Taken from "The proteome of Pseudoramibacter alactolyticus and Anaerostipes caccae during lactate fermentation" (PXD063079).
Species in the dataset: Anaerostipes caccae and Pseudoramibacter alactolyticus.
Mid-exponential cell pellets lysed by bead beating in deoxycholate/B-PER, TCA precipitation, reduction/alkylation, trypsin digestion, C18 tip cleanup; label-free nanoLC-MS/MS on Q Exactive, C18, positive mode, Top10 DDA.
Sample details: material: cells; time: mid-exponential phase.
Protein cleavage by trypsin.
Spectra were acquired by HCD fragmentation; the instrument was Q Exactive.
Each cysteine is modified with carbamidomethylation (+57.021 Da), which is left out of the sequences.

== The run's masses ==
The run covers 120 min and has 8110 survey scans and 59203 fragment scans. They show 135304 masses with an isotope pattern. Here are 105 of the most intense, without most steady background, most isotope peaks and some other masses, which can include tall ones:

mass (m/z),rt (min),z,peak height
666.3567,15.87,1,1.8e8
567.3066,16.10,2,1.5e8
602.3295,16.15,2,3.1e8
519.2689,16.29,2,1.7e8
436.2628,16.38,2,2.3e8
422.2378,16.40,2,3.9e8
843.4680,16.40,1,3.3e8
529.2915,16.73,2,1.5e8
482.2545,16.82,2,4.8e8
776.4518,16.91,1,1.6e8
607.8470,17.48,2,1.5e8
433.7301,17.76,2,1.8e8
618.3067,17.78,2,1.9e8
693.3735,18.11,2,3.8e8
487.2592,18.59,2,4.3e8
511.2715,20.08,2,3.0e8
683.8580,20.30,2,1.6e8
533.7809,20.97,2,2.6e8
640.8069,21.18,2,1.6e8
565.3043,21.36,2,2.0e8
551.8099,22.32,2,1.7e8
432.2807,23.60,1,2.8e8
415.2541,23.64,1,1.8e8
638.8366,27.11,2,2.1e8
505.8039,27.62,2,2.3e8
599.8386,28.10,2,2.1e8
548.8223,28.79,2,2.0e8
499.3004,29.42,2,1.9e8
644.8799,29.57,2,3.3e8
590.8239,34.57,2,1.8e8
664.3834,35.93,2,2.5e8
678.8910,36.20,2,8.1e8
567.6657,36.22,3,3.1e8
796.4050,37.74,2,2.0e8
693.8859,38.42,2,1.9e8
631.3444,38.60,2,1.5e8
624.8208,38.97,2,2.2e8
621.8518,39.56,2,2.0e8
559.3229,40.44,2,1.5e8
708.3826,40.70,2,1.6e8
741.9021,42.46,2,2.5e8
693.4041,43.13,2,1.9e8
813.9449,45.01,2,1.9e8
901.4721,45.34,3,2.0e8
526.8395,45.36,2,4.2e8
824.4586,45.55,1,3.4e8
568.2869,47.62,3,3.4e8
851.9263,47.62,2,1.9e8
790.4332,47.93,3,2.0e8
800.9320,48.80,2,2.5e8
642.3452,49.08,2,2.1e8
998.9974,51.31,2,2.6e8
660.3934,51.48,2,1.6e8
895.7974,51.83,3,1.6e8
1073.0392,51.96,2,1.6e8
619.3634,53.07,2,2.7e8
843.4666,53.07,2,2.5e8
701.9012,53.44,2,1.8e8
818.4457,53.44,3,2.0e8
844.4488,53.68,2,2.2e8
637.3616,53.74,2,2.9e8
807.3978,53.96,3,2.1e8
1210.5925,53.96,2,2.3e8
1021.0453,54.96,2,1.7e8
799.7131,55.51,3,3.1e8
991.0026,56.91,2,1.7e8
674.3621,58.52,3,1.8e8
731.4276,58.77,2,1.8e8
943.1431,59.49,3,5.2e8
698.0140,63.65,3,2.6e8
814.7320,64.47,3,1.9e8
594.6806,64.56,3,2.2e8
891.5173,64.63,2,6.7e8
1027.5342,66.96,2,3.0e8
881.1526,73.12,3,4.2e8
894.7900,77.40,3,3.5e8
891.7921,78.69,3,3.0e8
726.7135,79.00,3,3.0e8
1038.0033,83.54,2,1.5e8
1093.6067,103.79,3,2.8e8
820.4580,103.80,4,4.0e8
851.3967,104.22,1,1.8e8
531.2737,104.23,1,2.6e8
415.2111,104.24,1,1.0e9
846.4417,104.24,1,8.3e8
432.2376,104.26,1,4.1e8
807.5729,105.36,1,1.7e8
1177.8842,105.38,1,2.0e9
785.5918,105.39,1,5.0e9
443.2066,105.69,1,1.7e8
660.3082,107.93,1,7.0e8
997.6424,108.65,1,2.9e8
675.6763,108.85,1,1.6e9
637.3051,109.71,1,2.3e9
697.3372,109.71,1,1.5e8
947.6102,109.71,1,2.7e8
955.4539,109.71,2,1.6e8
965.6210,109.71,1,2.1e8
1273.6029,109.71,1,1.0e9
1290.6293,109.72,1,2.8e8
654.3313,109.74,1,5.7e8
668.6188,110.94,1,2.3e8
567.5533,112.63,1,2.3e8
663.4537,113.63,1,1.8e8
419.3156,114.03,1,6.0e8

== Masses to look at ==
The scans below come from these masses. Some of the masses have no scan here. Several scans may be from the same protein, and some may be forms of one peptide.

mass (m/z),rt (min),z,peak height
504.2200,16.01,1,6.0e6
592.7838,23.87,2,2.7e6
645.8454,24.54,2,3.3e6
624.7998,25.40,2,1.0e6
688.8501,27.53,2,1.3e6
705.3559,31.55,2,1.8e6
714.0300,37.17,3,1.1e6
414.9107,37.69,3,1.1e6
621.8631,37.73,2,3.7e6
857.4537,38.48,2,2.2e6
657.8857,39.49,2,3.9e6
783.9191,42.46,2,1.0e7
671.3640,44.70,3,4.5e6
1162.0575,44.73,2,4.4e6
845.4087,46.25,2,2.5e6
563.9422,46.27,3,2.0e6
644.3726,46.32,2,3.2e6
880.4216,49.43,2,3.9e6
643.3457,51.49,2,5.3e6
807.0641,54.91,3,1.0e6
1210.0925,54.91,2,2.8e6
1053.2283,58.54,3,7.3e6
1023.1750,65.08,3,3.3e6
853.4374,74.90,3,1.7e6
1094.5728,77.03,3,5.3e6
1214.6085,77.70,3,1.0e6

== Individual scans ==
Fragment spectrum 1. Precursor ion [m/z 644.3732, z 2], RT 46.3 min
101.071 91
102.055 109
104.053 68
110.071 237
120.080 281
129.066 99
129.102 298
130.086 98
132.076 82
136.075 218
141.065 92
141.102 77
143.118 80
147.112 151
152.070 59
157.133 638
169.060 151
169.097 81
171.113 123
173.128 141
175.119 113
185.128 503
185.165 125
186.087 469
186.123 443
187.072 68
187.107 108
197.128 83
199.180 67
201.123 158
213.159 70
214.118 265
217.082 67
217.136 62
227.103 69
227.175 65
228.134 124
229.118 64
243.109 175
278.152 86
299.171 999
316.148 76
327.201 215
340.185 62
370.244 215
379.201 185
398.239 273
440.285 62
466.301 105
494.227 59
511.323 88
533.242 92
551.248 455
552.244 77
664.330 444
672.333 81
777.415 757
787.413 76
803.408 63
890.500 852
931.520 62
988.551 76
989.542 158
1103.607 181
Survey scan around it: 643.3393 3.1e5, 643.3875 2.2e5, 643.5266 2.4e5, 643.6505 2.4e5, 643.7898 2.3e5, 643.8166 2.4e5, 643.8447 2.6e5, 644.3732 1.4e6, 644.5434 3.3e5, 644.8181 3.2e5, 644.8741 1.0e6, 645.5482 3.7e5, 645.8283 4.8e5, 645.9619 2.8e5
Rank 1: ALNVILLGDTMK
Estimated confidence: confident
Protein: Phosphate acetyltransferase (pta, E6MEW4)
Annotation:
104.053 → imm(M)
129.102 → y1-H2O
130.086 → y1-NH3
143.118 → internal LG-CO
147.112 → y1
157.133 → a2
171.113 → internal LG
185.128 → b2
185.165 → internal VI-CO
186.123 → internal NV-CO
199.180 → internal IL-CO
213.159 → internal VI
214.118 → internal NV
217.082 → internal DT
227.175 → internal IL
228.134 → internal LN
278.152 → y2
299.171 → b3
327.201 → internal LNV
370.244 → a4
379.201 → y3
398.239 → b4
440.285 → internal LNVI
494.227 → y4
511.323 → b5
533.242 → y5-H2O
551.248 → y5
664.330 → y6
777.415 → y7
890.500 → y8
1103.607 → y10

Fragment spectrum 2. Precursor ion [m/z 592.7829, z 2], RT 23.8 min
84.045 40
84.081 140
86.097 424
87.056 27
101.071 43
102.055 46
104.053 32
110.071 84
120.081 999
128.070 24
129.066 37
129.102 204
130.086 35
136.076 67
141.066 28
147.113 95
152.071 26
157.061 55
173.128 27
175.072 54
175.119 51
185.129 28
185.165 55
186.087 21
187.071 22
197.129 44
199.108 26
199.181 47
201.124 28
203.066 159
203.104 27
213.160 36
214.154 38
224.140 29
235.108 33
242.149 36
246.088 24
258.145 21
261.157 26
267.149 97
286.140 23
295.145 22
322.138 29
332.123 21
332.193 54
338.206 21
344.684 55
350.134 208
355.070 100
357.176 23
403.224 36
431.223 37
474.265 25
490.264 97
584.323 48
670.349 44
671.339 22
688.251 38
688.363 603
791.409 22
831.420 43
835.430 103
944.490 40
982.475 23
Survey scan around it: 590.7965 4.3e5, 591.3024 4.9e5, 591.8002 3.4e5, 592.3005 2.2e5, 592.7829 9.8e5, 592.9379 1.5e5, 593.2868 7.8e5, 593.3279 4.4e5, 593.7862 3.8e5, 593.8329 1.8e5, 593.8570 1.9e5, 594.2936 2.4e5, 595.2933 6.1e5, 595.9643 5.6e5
Rank 1: SDFFPTSAGQK
Estimated confidence: confident
Protein: ATP-dependent 6-phosphofructokinase (pfkA, E6MFV4)
Annotation:
84.045 → imm(Q-NH3)
84.081 → imm(K-NH3)
101.071 → imm(Q)
120.081 → imm(F)
129.066 → internal AG
129.102 → y1-H2O
130.086 → y1-NH3
147.113 → y1
175.072 → a2
186.087 → internal GQ
199.108 → internal PT
203.066 → b2
258.145 → y2-NH3
267.149 → internal FF-CO
286.140 → internal PTS
295.145 → internal FF
322.138 → a3
332.123 → b3-H2O
332.193 → y3
344.684 → y7^2+
350.134 → b3
357.176 → internal PTSA
490.264 → y5
670.349 → y7-H2O
671.339 → y7-NH3
688.363 → y7
835.430 → y8

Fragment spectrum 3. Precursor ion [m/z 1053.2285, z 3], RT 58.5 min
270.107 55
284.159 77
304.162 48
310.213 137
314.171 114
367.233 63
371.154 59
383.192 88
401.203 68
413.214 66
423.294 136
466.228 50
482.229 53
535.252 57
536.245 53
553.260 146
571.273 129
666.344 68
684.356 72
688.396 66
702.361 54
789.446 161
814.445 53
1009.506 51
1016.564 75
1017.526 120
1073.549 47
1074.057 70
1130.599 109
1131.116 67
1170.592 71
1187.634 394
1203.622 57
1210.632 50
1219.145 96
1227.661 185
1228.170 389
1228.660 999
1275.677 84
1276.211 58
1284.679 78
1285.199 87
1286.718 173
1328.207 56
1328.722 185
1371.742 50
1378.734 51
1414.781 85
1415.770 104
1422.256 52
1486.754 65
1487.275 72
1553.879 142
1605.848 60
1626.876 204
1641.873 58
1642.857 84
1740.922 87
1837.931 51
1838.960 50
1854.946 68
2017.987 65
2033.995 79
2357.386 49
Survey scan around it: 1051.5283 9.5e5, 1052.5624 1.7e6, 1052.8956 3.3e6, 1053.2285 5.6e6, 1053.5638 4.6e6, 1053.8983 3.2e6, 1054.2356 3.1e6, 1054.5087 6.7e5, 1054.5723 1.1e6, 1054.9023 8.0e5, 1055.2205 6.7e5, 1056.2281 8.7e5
Rank 1: no peptide assigned

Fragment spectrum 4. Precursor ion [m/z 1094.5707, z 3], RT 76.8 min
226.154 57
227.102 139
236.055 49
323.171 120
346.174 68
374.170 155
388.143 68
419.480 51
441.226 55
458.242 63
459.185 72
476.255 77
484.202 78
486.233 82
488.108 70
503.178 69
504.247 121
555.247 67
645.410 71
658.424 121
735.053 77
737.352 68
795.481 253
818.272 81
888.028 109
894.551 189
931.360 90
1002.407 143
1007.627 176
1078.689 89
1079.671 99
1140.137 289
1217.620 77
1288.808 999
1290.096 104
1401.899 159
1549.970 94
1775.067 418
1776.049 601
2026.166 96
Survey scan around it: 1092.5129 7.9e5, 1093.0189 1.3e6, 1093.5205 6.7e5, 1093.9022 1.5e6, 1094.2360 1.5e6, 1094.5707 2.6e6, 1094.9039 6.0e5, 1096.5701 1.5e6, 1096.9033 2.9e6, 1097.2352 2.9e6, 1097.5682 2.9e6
Rank 1: AISDNADEDAPGVSYPEFLPLAIVHTVALVR selected as M+2
Estimated confidence: probable
Protein: adenosylhomocysteine nucleosidase (mtnN, E6MID3)
Annotation:
227.102 → internal PE
374.170 → internal PEF
388.143 → internal SDNA
484.202 → b5-NH3
504.247 → internal PGVSY
555.247 → b6-NH3
658.424 → y6
795.481 → y7
888.028 → y16^2+
894.551 → y8
931.360 → b9
1002.407 → b10
1007.627 → y9
1078.689 → y10
1288.808 → y12
1401.899 → y13
1775.067 → y16

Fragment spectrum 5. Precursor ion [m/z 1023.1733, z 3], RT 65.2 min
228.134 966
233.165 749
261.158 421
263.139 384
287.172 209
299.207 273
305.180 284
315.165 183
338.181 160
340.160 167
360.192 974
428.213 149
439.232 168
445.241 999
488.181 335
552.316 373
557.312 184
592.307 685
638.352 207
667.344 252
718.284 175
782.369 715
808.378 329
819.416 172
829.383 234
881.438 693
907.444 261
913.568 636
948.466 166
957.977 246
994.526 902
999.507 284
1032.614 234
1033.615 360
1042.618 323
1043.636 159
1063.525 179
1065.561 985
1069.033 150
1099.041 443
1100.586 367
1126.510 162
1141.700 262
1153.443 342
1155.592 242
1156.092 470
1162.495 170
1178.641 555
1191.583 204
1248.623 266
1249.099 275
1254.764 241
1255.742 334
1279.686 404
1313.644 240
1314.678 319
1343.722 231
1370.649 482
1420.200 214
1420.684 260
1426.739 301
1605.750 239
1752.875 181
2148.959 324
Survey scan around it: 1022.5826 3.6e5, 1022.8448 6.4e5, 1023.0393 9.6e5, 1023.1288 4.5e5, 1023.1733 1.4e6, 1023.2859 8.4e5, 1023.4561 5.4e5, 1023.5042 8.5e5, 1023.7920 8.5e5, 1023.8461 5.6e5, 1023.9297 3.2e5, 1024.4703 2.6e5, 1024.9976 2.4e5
Rank 1: GGLVDEDALAEALESDRLAAYVTDFPSNK selected as M+1
Estimated confidence: probable
Protein: D-3-phosphoglycerate dehydrogenase (pdxB, E6MGE4)
Annotation:
228.134 → b3
261.158 → y2
428.213 → y4-NH3
445.241 → y4
592.307 → y5
808.378 → y7
907.444 → y8
1063.525 → y19^2+
1099.041 → y20^2+
1155.592 → y21^2+
1156.092 → y21^2+ isotope
1248.623 → y23^2+
1370.649 → y25^2+
1420.200 → y26^2+

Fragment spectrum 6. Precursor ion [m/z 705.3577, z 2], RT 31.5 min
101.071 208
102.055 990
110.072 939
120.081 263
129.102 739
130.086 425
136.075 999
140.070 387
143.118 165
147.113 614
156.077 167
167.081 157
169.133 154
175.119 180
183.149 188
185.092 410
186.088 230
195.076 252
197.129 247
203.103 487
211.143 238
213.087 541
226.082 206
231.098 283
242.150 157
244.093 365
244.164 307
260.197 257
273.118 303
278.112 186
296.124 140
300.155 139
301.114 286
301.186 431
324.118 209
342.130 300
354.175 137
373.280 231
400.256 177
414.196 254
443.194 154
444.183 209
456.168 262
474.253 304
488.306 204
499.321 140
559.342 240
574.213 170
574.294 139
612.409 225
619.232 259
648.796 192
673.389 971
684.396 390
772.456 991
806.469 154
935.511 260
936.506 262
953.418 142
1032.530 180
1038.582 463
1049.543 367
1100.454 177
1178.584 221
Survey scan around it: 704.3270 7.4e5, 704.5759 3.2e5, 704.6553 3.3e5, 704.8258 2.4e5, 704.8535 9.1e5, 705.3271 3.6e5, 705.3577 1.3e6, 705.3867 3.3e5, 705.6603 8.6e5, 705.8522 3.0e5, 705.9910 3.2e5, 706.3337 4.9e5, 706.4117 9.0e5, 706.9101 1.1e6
Rank 1: ETENYVNADLLK selected as M+1
Estimated confidence: confident
Protein: D-3-phosphoglycerate dehydrogenase (pdxB, E6MGE4)
Annotation:
102.055 → a1
129.102 → y1-H2O
130.086 → y1-NH3
136.075 → imm(Y)
147.113 → y1
186.088 → internal NA
203.103 → a2
213.087 → b2-H2O
226.082 → internal EN-H2O
231.098 → b2
244.093 → internal EN
260.197 → y2
278.112 → internal NY
300.155 → internal ADL
301.114 → internal NAD
342.130 → b3-H2O
373.280 → y3
414.196 → internal NADL
456.168 → b4-H2O
488.306 → y4
559.342 → y5
619.232 → b5-H2O
673.389 → y6
772.456 → y7
935.511 → y8
936.506 → y8 isotope
1032.530 → y9-NH3

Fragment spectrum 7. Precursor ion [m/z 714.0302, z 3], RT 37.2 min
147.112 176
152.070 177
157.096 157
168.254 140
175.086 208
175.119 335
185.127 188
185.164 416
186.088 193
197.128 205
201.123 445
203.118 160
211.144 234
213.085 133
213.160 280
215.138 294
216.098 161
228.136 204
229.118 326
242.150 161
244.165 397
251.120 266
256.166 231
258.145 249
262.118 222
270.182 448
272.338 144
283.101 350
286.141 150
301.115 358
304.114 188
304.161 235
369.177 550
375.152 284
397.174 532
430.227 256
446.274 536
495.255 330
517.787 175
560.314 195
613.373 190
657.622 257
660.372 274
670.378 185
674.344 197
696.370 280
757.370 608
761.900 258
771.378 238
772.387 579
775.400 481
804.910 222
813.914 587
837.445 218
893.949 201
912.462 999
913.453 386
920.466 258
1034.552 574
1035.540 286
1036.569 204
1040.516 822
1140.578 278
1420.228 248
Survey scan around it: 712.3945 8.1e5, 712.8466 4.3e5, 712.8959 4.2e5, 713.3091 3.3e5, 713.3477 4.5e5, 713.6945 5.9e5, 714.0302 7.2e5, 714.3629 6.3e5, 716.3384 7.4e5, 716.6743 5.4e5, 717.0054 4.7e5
Rank 1: QGDLVLSTDAVQHDVDVTAR selected as M+1
Estimated confidence: confident
Protein: adenosylhomocysteine nucleosidase (mtnN, E6MID3)
Annotation:
175.119 → y1
186.088 → b2
283.101 → b3-H2O
286.141 → internal GDL
301.115 → b3
304.114 → internal STD
375.152 → internal STDA
397.174 → b4-NH3
446.274 → y4
495.255 → b5-H2O
660.372 → y6
674.344 → b13-NH3^2+
696.370 → b7-NH3
757.370 → y14^2+
775.400 → y7
804.910 → y15-H2O^2+
813.914 → y15^2+
912.462 → y8
1040.516 → y9

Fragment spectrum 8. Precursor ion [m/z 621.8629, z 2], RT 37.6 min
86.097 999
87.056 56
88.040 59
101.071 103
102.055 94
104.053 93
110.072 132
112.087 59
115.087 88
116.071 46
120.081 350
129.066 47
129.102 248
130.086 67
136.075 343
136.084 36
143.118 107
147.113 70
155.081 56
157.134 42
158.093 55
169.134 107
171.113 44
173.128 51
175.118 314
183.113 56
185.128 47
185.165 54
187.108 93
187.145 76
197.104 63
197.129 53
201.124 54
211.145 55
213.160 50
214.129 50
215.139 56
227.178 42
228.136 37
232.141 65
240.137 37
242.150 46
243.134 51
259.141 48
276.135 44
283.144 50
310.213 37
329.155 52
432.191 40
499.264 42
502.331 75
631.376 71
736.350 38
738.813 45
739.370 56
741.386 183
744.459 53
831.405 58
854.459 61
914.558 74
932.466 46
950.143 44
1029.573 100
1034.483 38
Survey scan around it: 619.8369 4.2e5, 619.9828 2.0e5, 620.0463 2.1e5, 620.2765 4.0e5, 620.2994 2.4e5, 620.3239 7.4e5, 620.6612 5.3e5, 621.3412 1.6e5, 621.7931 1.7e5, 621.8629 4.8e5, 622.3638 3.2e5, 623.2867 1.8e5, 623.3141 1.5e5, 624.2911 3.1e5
Rank 1: GRDGLIEILTR
Estimated confidence: confident
Protein: Asp23/Gls24 family envelope stress response protein (HMP0721_2083, E6MJ98)
Annotation:
86.097 → imm(L/I)
88.040 → imm(D)
102.055 → imm(E)
112.087 → imm(R-NH3)
158.093 → y1-NH3
175.118 → y1
197.104 → b2-NH3
214.129 → b2
259.141 → y2-NH3
329.155 → b3
499.264 → b5
502.331 → y4
631.376 → y5
741.386 → b7
744.459 → y6
914.558 → y8

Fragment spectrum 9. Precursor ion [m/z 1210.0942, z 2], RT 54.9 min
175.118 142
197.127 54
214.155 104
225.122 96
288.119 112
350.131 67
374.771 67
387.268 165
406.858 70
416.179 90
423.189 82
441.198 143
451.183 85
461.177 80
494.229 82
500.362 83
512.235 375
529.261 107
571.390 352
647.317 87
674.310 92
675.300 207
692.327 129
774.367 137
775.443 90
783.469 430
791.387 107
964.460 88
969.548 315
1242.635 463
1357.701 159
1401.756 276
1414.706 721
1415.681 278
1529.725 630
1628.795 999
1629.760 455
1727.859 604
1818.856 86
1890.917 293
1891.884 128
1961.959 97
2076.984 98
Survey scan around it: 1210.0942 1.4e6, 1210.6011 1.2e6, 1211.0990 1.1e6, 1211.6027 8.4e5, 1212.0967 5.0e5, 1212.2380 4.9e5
Rank 1: QLTDAYVVDGDGSEWPDAILVR
Estimated confidence: confident
Protein: D-3-phosphoglycerate dehydrogenase (pdxB, E6MGE4)
Annotation:
175.118 → y1
214.155 → a2
225.122 → b2-NH3
288.119 → internal TDA
387.268 → y3
441.198 → b4-NH3
451.183 → internal TDAY
500.362 → y4
512.235 → b5-NH3
529.261 → b5
571.390 → y5
674.310 → b6-H2O
675.300 → b6-NH3
692.327 → b6
774.367 → b7-NH3
783.469 → y7
791.387 → b7
969.548 → y8
1242.635 → y11
1414.706 → y13
1529.725 → y14
1628.795 → y15
1727.859 → y16
1890.917 → y17
1961.959 → y18
2076.984 → y19

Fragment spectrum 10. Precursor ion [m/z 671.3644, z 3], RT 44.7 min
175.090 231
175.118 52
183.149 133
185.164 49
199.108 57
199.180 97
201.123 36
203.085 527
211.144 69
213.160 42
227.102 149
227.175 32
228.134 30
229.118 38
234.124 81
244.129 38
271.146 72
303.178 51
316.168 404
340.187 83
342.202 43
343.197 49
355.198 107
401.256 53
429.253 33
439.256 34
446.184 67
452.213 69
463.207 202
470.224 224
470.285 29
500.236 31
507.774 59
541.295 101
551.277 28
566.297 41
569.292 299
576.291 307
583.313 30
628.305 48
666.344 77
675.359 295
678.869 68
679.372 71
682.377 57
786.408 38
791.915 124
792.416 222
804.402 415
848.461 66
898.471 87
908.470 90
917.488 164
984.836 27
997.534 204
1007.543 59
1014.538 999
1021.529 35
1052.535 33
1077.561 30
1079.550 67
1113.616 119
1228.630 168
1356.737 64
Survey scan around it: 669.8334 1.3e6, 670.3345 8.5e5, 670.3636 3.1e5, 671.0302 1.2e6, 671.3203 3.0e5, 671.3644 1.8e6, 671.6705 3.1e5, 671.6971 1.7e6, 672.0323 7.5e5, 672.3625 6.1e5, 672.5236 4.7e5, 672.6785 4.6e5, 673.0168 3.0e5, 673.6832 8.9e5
Rank 1: AMIIPEKDVPLEVICQR selected as M+1
Estimated confidence: confident
Protein: ATP-dependent 6-phosphofructokinase (pfkA, E6MFV4)
Annotation:
175.090 → a2
175.118 → y1
183.149 → internal IP-CO
185.164 → internal VI-CO
199.108 → internal PE-CO
199.180 → internal II-CO
201.123 → internal EV-CO
203.085 → b2
211.144 → internal IP
213.160 → internal VI
227.102 → internal PE
227.175 → internal II
229.118 → internal EV
244.129 → internal KD
303.178 → y2
316.168 → b3
340.187 → internal IPE
342.202 → internal LEV
343.197 → internal KDV
355.198 → internal PEK
401.256 → a4
429.253 → b4
439.256 → internal VPLE
446.184 → y3-NH3
463.207 → y3
470.224 → internal PEKD
507.774 → y8^2+
569.292 → internal PEKDV
576.291 → y4
666.344 → internal PEKDVP
675.359 → y5
678.869 → y11^2+
679.372 → y11^2+ isotope
791.915 → y13^2+
792.416 → y13^2+ isotope
804.402 → y6
848.461 → y14^2+
898.471 → b8
917.488 → y7
997.534 → b9
1014.538 → y8
1077.561 → b10-NH3
1113.616 → y9
1228.630 → y10
1356.737 → y11

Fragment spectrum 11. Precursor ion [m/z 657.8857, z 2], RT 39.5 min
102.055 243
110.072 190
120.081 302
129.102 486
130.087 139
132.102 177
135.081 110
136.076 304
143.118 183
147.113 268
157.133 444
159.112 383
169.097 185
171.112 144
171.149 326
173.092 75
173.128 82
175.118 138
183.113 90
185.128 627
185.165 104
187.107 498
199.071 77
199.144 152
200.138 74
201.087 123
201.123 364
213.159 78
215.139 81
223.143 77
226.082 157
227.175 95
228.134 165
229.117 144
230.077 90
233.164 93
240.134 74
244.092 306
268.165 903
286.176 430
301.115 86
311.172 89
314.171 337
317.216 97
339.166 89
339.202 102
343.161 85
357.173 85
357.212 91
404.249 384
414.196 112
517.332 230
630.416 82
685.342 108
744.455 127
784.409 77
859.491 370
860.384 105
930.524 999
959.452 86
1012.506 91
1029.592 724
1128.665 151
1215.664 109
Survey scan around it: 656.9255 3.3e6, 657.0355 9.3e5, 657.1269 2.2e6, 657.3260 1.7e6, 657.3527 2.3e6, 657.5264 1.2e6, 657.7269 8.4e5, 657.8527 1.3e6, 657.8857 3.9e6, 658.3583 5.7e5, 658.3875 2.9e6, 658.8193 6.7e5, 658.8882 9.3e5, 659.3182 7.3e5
Rank 1: VSVVADNIISAVK
Estimated confidence: confident
Protein: Asp23/Gls24 family envelope stress response protein (HMP0721_2083, E6MJ98)
Annotation:
129.102 → y1-H2O
130.087 → y1-NH3
143.118 → internal VA-CO
147.113 → y1
159.112 → a2
169.097 → b2-H2O
171.112 → internal VA
171.149 → internal VV-CO
173.128 → internal IS-CO
183.113 → internal IS-H2O
187.107 → b2
199.144 → internal VV
200.138 → internal NI-CO
201.123 → internal IS
227.175 → internal II
228.134 → internal NI
230.077 → internal DN
268.165 → b3-H2O
286.176 → b3
301.115 → internal ADN
317.216 → y3
343.161 → internal DNI
357.212 → internal SVVA
404.249 → y4
414.196 → internal ADNI
517.332 → y5
630.416 → y6
685.342 → b7
744.455 → y7
859.491 → y8
930.524 → y9
1029.592 → y10
1128.665 → y11

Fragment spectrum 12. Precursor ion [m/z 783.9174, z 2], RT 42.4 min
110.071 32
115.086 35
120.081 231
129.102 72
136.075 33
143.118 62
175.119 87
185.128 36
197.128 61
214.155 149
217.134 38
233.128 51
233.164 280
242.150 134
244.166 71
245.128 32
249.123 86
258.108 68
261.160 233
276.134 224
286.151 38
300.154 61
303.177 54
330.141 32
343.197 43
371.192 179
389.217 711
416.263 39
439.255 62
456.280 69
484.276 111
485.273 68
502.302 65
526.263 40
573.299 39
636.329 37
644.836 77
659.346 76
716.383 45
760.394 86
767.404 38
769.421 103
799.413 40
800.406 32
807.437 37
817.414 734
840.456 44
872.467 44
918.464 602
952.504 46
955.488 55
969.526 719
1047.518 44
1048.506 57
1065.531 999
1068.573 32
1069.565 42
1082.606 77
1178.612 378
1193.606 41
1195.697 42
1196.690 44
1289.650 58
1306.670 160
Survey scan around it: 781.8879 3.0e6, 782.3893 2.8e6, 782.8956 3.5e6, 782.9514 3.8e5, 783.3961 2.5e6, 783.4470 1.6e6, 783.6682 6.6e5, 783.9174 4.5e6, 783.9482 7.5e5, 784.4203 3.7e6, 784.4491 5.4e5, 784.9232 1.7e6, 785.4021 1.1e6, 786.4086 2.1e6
Rank 1: not identified
Several fragments fit a peptide of similar m/z: IAGELLPGVFHVSAR (2+, m/z 783.44): y1 175.119, b2 185.128, b3 242.150, b4 371.192, b5 484.276, y6 716.383, y9 969.526, y10 1082.606, y11 1195.697

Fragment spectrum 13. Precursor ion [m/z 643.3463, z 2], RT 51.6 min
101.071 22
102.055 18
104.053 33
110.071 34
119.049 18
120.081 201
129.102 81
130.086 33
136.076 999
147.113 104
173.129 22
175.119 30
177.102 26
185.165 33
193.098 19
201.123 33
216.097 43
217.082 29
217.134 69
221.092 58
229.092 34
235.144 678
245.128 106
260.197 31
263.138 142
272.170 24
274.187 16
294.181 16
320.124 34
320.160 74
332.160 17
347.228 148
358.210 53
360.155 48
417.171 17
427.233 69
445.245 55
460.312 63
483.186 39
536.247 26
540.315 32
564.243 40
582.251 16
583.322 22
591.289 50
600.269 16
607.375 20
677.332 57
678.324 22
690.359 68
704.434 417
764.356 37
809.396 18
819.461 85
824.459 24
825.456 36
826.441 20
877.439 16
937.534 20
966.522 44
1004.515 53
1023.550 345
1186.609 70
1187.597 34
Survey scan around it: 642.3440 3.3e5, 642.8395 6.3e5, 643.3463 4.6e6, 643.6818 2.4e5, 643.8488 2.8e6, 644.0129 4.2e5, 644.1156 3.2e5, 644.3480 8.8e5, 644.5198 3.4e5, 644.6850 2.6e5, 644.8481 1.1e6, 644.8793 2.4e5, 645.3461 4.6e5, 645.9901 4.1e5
Rank 1: VYGFDPFISIK
Estimated confidence: confident
Protein: D-3-phosphoglycerate dehydrogenase (pdxB, E6MGE4)
Annotation:
120.081 → imm(F)
129.102 → y1-H2O
130.086 → y1-NH3
136.076 → imm(Y)
147.113 → y1
173.129 → internal IS-CO
193.098 → internal YG-CO
201.123 → internal IS
221.092 → internal YG
235.144 → a2
245.128 → b2-H2O
260.197 → y2
263.138 → b2
320.124 → internal GFD
320.160 → b3
347.228 → y3
358.210 → internal PFI
360.155 → internal FDP
445.245 → internal PFIS
460.312 → y4
483.186 → internal YGFD
564.243 → b5-H2O
582.251 → b5
607.375 → y5
704.434 → y6
819.461 → y7
966.522 → y8
1023.550 → y9
1186.609 → y10

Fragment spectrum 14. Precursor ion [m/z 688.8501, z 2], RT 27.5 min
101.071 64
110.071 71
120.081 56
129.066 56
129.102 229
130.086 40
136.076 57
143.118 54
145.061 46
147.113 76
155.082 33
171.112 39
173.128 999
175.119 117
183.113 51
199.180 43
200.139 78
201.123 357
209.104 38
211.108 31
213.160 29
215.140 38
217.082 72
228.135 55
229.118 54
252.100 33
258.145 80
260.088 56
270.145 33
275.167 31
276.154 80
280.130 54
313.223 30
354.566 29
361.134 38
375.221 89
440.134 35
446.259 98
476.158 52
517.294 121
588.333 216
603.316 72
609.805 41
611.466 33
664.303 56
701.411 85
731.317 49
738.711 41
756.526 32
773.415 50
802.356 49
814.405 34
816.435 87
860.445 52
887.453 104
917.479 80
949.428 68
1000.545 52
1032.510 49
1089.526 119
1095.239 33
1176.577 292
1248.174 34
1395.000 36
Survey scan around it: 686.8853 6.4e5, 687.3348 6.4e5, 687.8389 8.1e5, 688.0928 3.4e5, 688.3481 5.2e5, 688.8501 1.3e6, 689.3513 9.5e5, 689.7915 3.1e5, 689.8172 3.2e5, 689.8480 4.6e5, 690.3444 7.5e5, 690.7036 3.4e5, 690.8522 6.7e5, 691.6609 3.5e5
Rank 1: SLSGDTDIAAAVEK
Estimated confidence: confident
Protein: D-3-phosphoglycerate dehydrogenase (pdxB, E6MGE4)
Annotation:
129.102 → y1-H2O
130.086 → y1-NH3
143.118 → internal AV-CO
145.061 → internal SG
147.113 → y1
171.112 → internal AV
173.128 → a2
183.113 → b2-H2O
201.123 → b2
217.082 → internal DT
229.118 → internal DI
258.145 → y2-H2O
260.088 → internal SGD
270.145 → b3-H2O
276.154 → y2
361.134 → internal SGDT
375.221 → y3
446.259 → y4
517.294 → y5
588.333 → y6
701.411 → y7
816.435 → y8
917.479 → y9
1032.510 → y10
1089.526 → y11
1176.577 → y12

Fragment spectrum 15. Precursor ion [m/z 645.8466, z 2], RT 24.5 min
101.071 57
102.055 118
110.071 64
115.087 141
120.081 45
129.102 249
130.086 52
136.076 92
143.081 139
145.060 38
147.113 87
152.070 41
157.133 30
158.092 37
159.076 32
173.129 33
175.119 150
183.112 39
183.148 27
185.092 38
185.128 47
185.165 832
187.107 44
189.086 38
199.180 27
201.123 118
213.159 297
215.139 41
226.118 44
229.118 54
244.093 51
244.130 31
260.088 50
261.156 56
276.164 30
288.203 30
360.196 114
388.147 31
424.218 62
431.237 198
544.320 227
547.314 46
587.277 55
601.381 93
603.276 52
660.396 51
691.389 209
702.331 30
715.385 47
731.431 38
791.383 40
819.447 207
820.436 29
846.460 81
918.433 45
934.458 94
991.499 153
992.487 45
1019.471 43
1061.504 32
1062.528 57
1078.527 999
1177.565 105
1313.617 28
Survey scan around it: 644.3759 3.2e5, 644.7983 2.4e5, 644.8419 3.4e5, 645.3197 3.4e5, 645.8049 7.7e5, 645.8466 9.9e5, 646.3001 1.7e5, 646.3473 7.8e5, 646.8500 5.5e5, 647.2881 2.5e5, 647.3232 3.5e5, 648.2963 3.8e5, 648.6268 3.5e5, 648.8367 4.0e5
Rank 1: IVSGDQFIAGGAR
Estimated confidence: confident
Protein: adenosylhomocysteine nucleosidase (mtnN, E6MID3)
Annotation:
101.071 → imm(Q)
120.081 → imm(F)
145.060 → internal SG
157.133 → internal IA-CO
158.092 → y1-NH3
175.119 → y1
185.128 → internal IA
185.165 → a2
187.107 → internal VS
213.159 → b2
226.118 → internal VSG-H2O
244.093 → internal DQ
244.130 → internal VSG
260.088 → internal SGD
360.196 → y4
388.147 → internal SGDQ
431.237 → y5
544.320 → y6
691.389 → y7
819.447 → y8
991.499 → y10
1061.504 → y11-NH3
1078.527 → y11

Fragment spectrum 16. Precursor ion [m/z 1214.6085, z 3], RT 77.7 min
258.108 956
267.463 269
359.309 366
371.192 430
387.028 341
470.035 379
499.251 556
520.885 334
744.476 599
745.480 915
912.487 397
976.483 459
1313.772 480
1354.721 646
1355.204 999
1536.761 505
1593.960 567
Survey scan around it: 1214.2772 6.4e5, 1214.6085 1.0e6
Rank 1: ADAIQATFDPCAVEMEGAAVAHAATLNAVPFLIVR selected as M+2
Estimated confidence: unlikely
Lower-ranked matches: ADAIQATFDPCAVEMEGAAVAHAATLN[Deamidated]AVPFLIVR selected as M+1 (unlikely)
A deamidated peptide is hard to tell from a heavier isotope of the unmodified one.
Protein: adenosylhomocysteine nucleosidase (mtnN, E6MID3), if the peptide is right
Annotation (best match):
258.108 → b3
371.192 → b4
499.251 → b5
744.476 → y6
745.480 → y6 isotope

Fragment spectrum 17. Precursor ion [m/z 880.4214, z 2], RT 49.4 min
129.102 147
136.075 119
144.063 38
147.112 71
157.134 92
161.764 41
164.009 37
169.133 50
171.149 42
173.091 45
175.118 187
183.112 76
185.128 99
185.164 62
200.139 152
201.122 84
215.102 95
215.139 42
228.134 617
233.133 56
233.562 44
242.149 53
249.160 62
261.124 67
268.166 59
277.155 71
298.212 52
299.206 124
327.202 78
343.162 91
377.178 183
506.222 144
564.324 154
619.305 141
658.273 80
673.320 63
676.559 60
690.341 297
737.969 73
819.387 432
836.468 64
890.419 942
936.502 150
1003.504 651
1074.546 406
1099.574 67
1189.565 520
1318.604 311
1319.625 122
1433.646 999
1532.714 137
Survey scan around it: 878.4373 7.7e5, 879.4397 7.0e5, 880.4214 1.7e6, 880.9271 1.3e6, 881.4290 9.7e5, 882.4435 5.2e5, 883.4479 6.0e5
Rank 1: GGLVDEDALAEALESDR
Estimated confidence: confident
Protein: D-3-phosphoglycerate dehydrogenase (pdxB, E6MGE4)
Annotation:
157.134 → internal AL-CO
175.118 → y1
185.128 → internal AL
200.139 → a3
215.102 → internal VD
228.134 → b3
299.206 → a4
327.202 → b4
377.178 → y3
506.222 → y4
619.305 → y5
673.320 → y6-NH3
690.341 → y6
819.387 → y7
890.419 → y8
1003.504 → y9
1074.546 → y10
1189.565 → y11
1318.604 → y12
1433.646 → y13
1532.714 → y14

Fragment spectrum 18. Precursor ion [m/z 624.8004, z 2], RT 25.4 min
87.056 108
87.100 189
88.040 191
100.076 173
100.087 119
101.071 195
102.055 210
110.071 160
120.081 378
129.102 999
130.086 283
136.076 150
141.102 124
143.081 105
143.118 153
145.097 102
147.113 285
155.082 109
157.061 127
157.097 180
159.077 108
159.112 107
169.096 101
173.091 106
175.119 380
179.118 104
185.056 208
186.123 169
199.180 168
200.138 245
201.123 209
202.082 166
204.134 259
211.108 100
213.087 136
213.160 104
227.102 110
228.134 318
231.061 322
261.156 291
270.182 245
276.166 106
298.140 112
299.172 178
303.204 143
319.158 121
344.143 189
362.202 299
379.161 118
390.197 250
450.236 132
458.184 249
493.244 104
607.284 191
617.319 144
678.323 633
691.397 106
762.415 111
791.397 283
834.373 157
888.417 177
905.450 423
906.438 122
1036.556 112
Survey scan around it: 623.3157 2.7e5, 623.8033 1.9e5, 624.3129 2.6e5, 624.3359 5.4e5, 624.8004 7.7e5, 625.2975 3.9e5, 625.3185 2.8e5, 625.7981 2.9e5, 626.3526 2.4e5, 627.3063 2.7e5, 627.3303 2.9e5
Rank 1: DDINIANMTNK
Estimated confidence: confident
Protein: D-3-phosphoglycerate dehydrogenase (pdxB, E6MGE4)
Annotation:
87.056 → imm(N)
88.040 → a1
129.102 → y1-H2O
130.086 → y1-NH3
147.113 → y1
231.061 → b2
261.156 → y2
299.172 → internal NIA
344.143 → b3
362.202 → y3
458.184 → b4
493.244 → y4
607.284 → y5
678.323 → y6
888.417 → y8-NH3
905.450 → y8

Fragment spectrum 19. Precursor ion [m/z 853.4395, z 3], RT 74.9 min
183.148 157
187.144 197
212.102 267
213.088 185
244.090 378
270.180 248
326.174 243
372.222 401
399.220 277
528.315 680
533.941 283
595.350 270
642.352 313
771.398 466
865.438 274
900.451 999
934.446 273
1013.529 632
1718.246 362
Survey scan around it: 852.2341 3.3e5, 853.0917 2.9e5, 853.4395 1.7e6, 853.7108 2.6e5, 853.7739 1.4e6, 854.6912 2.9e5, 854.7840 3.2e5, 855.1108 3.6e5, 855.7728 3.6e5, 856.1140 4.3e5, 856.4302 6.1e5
Rank 1: GIVETIVNEELSNFLEENPNVAK
Estimated confidence: probable
Protein: DNA gyrase subunit B (gyrB, E6MIN1)
Annotation:
212.102 → internal NP
244.090 → internal NE
270.180 → b3
399.220 → b4
528.315 → y5
595.350 → b6-H2O
642.352 → y6
771.398 → y7
900.451 → y8
1013.529 → y9

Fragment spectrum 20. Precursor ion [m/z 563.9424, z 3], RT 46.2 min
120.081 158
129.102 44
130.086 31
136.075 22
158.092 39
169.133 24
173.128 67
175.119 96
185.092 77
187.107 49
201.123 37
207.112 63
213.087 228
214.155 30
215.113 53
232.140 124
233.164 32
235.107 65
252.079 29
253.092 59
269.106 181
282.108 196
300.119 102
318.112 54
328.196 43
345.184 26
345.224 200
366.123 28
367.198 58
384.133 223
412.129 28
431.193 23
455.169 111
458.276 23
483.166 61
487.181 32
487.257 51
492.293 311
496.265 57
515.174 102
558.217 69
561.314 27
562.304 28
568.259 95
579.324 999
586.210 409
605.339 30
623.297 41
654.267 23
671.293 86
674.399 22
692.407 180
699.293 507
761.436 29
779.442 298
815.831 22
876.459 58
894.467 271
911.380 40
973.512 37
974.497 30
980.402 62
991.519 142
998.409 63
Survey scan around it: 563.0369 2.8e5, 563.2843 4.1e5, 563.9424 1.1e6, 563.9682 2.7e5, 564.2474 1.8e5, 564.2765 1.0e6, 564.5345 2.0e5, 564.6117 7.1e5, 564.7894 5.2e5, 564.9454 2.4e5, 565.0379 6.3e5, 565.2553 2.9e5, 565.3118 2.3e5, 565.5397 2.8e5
Rank 1: MHDMALPDSLSFIGR
Estimated confidence: confident
Protein: D-3-phosphoglycerate dehydrogenase (pdxB, E6MGE4)
Annotation:
120.081 → imm(F)
158.092 → y1-NH3
173.128 → internal SL-CO
175.119 → y1
185.092 → internal PD-CO
201.123 → internal SL
207.112 → internal SF-CO
213.087 → internal PD
215.113 → y2-NH3
232.140 → y2
235.107 → internal SF
253.092 → internal HD
269.106 → b2
282.108 → internal PDS-H2O
300.119 → internal PDS
318.112 → internal DMA
328.196 → y3-NH3
345.224 → y3
366.123 → b3-H2O
384.133 → b3
431.193 → internal DMAL
455.169 → internal HDMA
487.181 → a4
487.257 → y9-H2O^2+
492.293 → y4
496.265 → y9^2+
515.174 → b4
558.217 → a5
561.314 → y5-H2O
579.324 → y5
586.210 → b5
674.399 → y6-H2O
692.407 → y6
699.293 → b6
761.436 → y7-H2O
779.442 → y7
876.459 → y8-H2O
894.467 → y8
911.380 → b8
973.512 → y9-H2O
974.497 → y9-NH3
980.402 → b9-H2O
991.519 → y9
998.409 → b9

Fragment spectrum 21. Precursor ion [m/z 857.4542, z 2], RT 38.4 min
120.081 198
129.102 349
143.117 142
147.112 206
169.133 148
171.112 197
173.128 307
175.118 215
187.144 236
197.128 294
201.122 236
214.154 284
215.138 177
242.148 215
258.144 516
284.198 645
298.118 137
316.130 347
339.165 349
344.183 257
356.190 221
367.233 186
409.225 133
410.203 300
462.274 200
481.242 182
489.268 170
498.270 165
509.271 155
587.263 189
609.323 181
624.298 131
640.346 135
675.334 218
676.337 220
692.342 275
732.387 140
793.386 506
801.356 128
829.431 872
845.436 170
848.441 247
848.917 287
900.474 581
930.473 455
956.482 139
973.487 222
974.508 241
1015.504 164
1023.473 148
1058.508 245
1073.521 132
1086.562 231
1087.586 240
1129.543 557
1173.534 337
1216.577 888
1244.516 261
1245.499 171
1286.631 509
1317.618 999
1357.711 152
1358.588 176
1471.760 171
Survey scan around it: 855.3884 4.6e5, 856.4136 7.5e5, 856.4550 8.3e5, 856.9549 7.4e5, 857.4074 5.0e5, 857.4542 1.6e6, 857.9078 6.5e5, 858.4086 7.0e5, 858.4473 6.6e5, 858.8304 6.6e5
Rank 1: IGILTSGGDAPGMNAAIR
Estimated confidence: confident
Protein: ATP-dependent 6-phosphofructokinase (pfkA, E6MFV4)
Annotation:
143.117 → a2
171.112 → b2
175.118 → y1
284.198 → b3
732.387 → y7
829.431 → y8
848.441 → parent-H2O^2+
900.474 → y9
1015.504 → y10
1129.543 → y12
1216.577 → y13
1317.618 → y14

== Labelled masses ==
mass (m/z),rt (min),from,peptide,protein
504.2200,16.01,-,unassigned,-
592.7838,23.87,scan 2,SDFFPTSAGQK,pfkA
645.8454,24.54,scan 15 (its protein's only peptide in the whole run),IVSGDQFIAGGAR,mtnN (rests on one peptide)
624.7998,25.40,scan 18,DDINIANMTNK,pdxB
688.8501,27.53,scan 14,SLSGDTDIAAAVEK,pdxB
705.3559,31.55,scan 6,ETENYVNADLLK selected as M+1,pdxB
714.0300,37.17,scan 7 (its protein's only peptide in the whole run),QGDLVLSTDAVQHDVDVTAR selected as M+1,mtnN (rests on one peptide)
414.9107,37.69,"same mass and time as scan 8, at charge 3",GRDGLIEILTR,Asp23/Gls24 family envelope stress response protein (E6MJ98)
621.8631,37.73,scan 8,GRDGLIEILTR,Asp23/Gls24 family envelope stress response protein (E6MJ98)
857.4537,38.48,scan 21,IGILTSGGDAPGMNAAIR,pfkA
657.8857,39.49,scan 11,VSVVADNIISAVK,Asp23/Gls24 family envelope stress response protein (E6MJ98)
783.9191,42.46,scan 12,unassigned,-
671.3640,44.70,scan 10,AMIIPEKDVPLEVICQR selected as M+1,pfkA
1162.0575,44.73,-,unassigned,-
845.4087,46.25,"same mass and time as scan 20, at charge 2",MHDMALPDSLSFIGR,pdxB
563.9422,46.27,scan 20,MHDMALPDSLSFIGR,pdxB
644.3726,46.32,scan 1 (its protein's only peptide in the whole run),ALNVILLGDTMK,pta (rests on one peptide)
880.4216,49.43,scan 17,GGLVDEDALAEALESDR,pdxB
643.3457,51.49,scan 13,VYGFDPFISIK,pdxB
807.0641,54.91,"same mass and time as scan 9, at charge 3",QLTDAYVVDGDGSEWPDAILVR,pdxB
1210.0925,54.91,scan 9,QLTDAYVVDGDGSEWPDAILVR,pdxB
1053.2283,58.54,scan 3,unassigned,-
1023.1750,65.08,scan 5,GGLVDEDALAEALESDRLAAYVTDFPSNK selected as M+1,pdxB
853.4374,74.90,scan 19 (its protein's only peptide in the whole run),GIVETIVNEELSNFLEENPNVAK,gyrB (rests on one peptide)
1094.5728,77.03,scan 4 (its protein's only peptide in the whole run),AISDNADEDAPGVSYPEFLPLAIVHTVALVR selected as M+2,mtnN (rests on one peptide)
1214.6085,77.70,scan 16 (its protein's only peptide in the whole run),ADAIQATFDPCAVEMEGAAVAHAATLNAVPFLIVR selected as M+2 (only a guess),"mtnN, if the peptide is right (rests on one peptide)"

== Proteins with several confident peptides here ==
- Scans 2, 10 and 21: 3 peptides of ATP-dependent 6-phosphofructokinase (pfkA, E6MFV4). These scans cover residues 4-21, 73-83 and 188-204 of its 319 residues.
- Scans 4, 7 and 15: 3 peptides of adenosylhomocysteine nucleosidase (mtnN, E6MID3). These scans cover residues 125-144, 190-202 and 238-268 of its 280 residues. Scan 16 may belong here too.
- Scans 5, 6, 9, 13, 14, 17, 18 and 20: 8 peptides of D-3-phosphoglycerate dehydrogenase (pdxB, E6MGE4). These scans cover residues 18-39, 43-57, 112-125, 163-173, 207-218, 232-260 and 342-352 of its 389 residues.
- Scans 8 and 11: 2 peptides of Asp23/Gls24 family envelope stress response protein (HMP0721_2083, E6MJ98). These scans cover residues 59-69 and 100-112 of its 135 residues.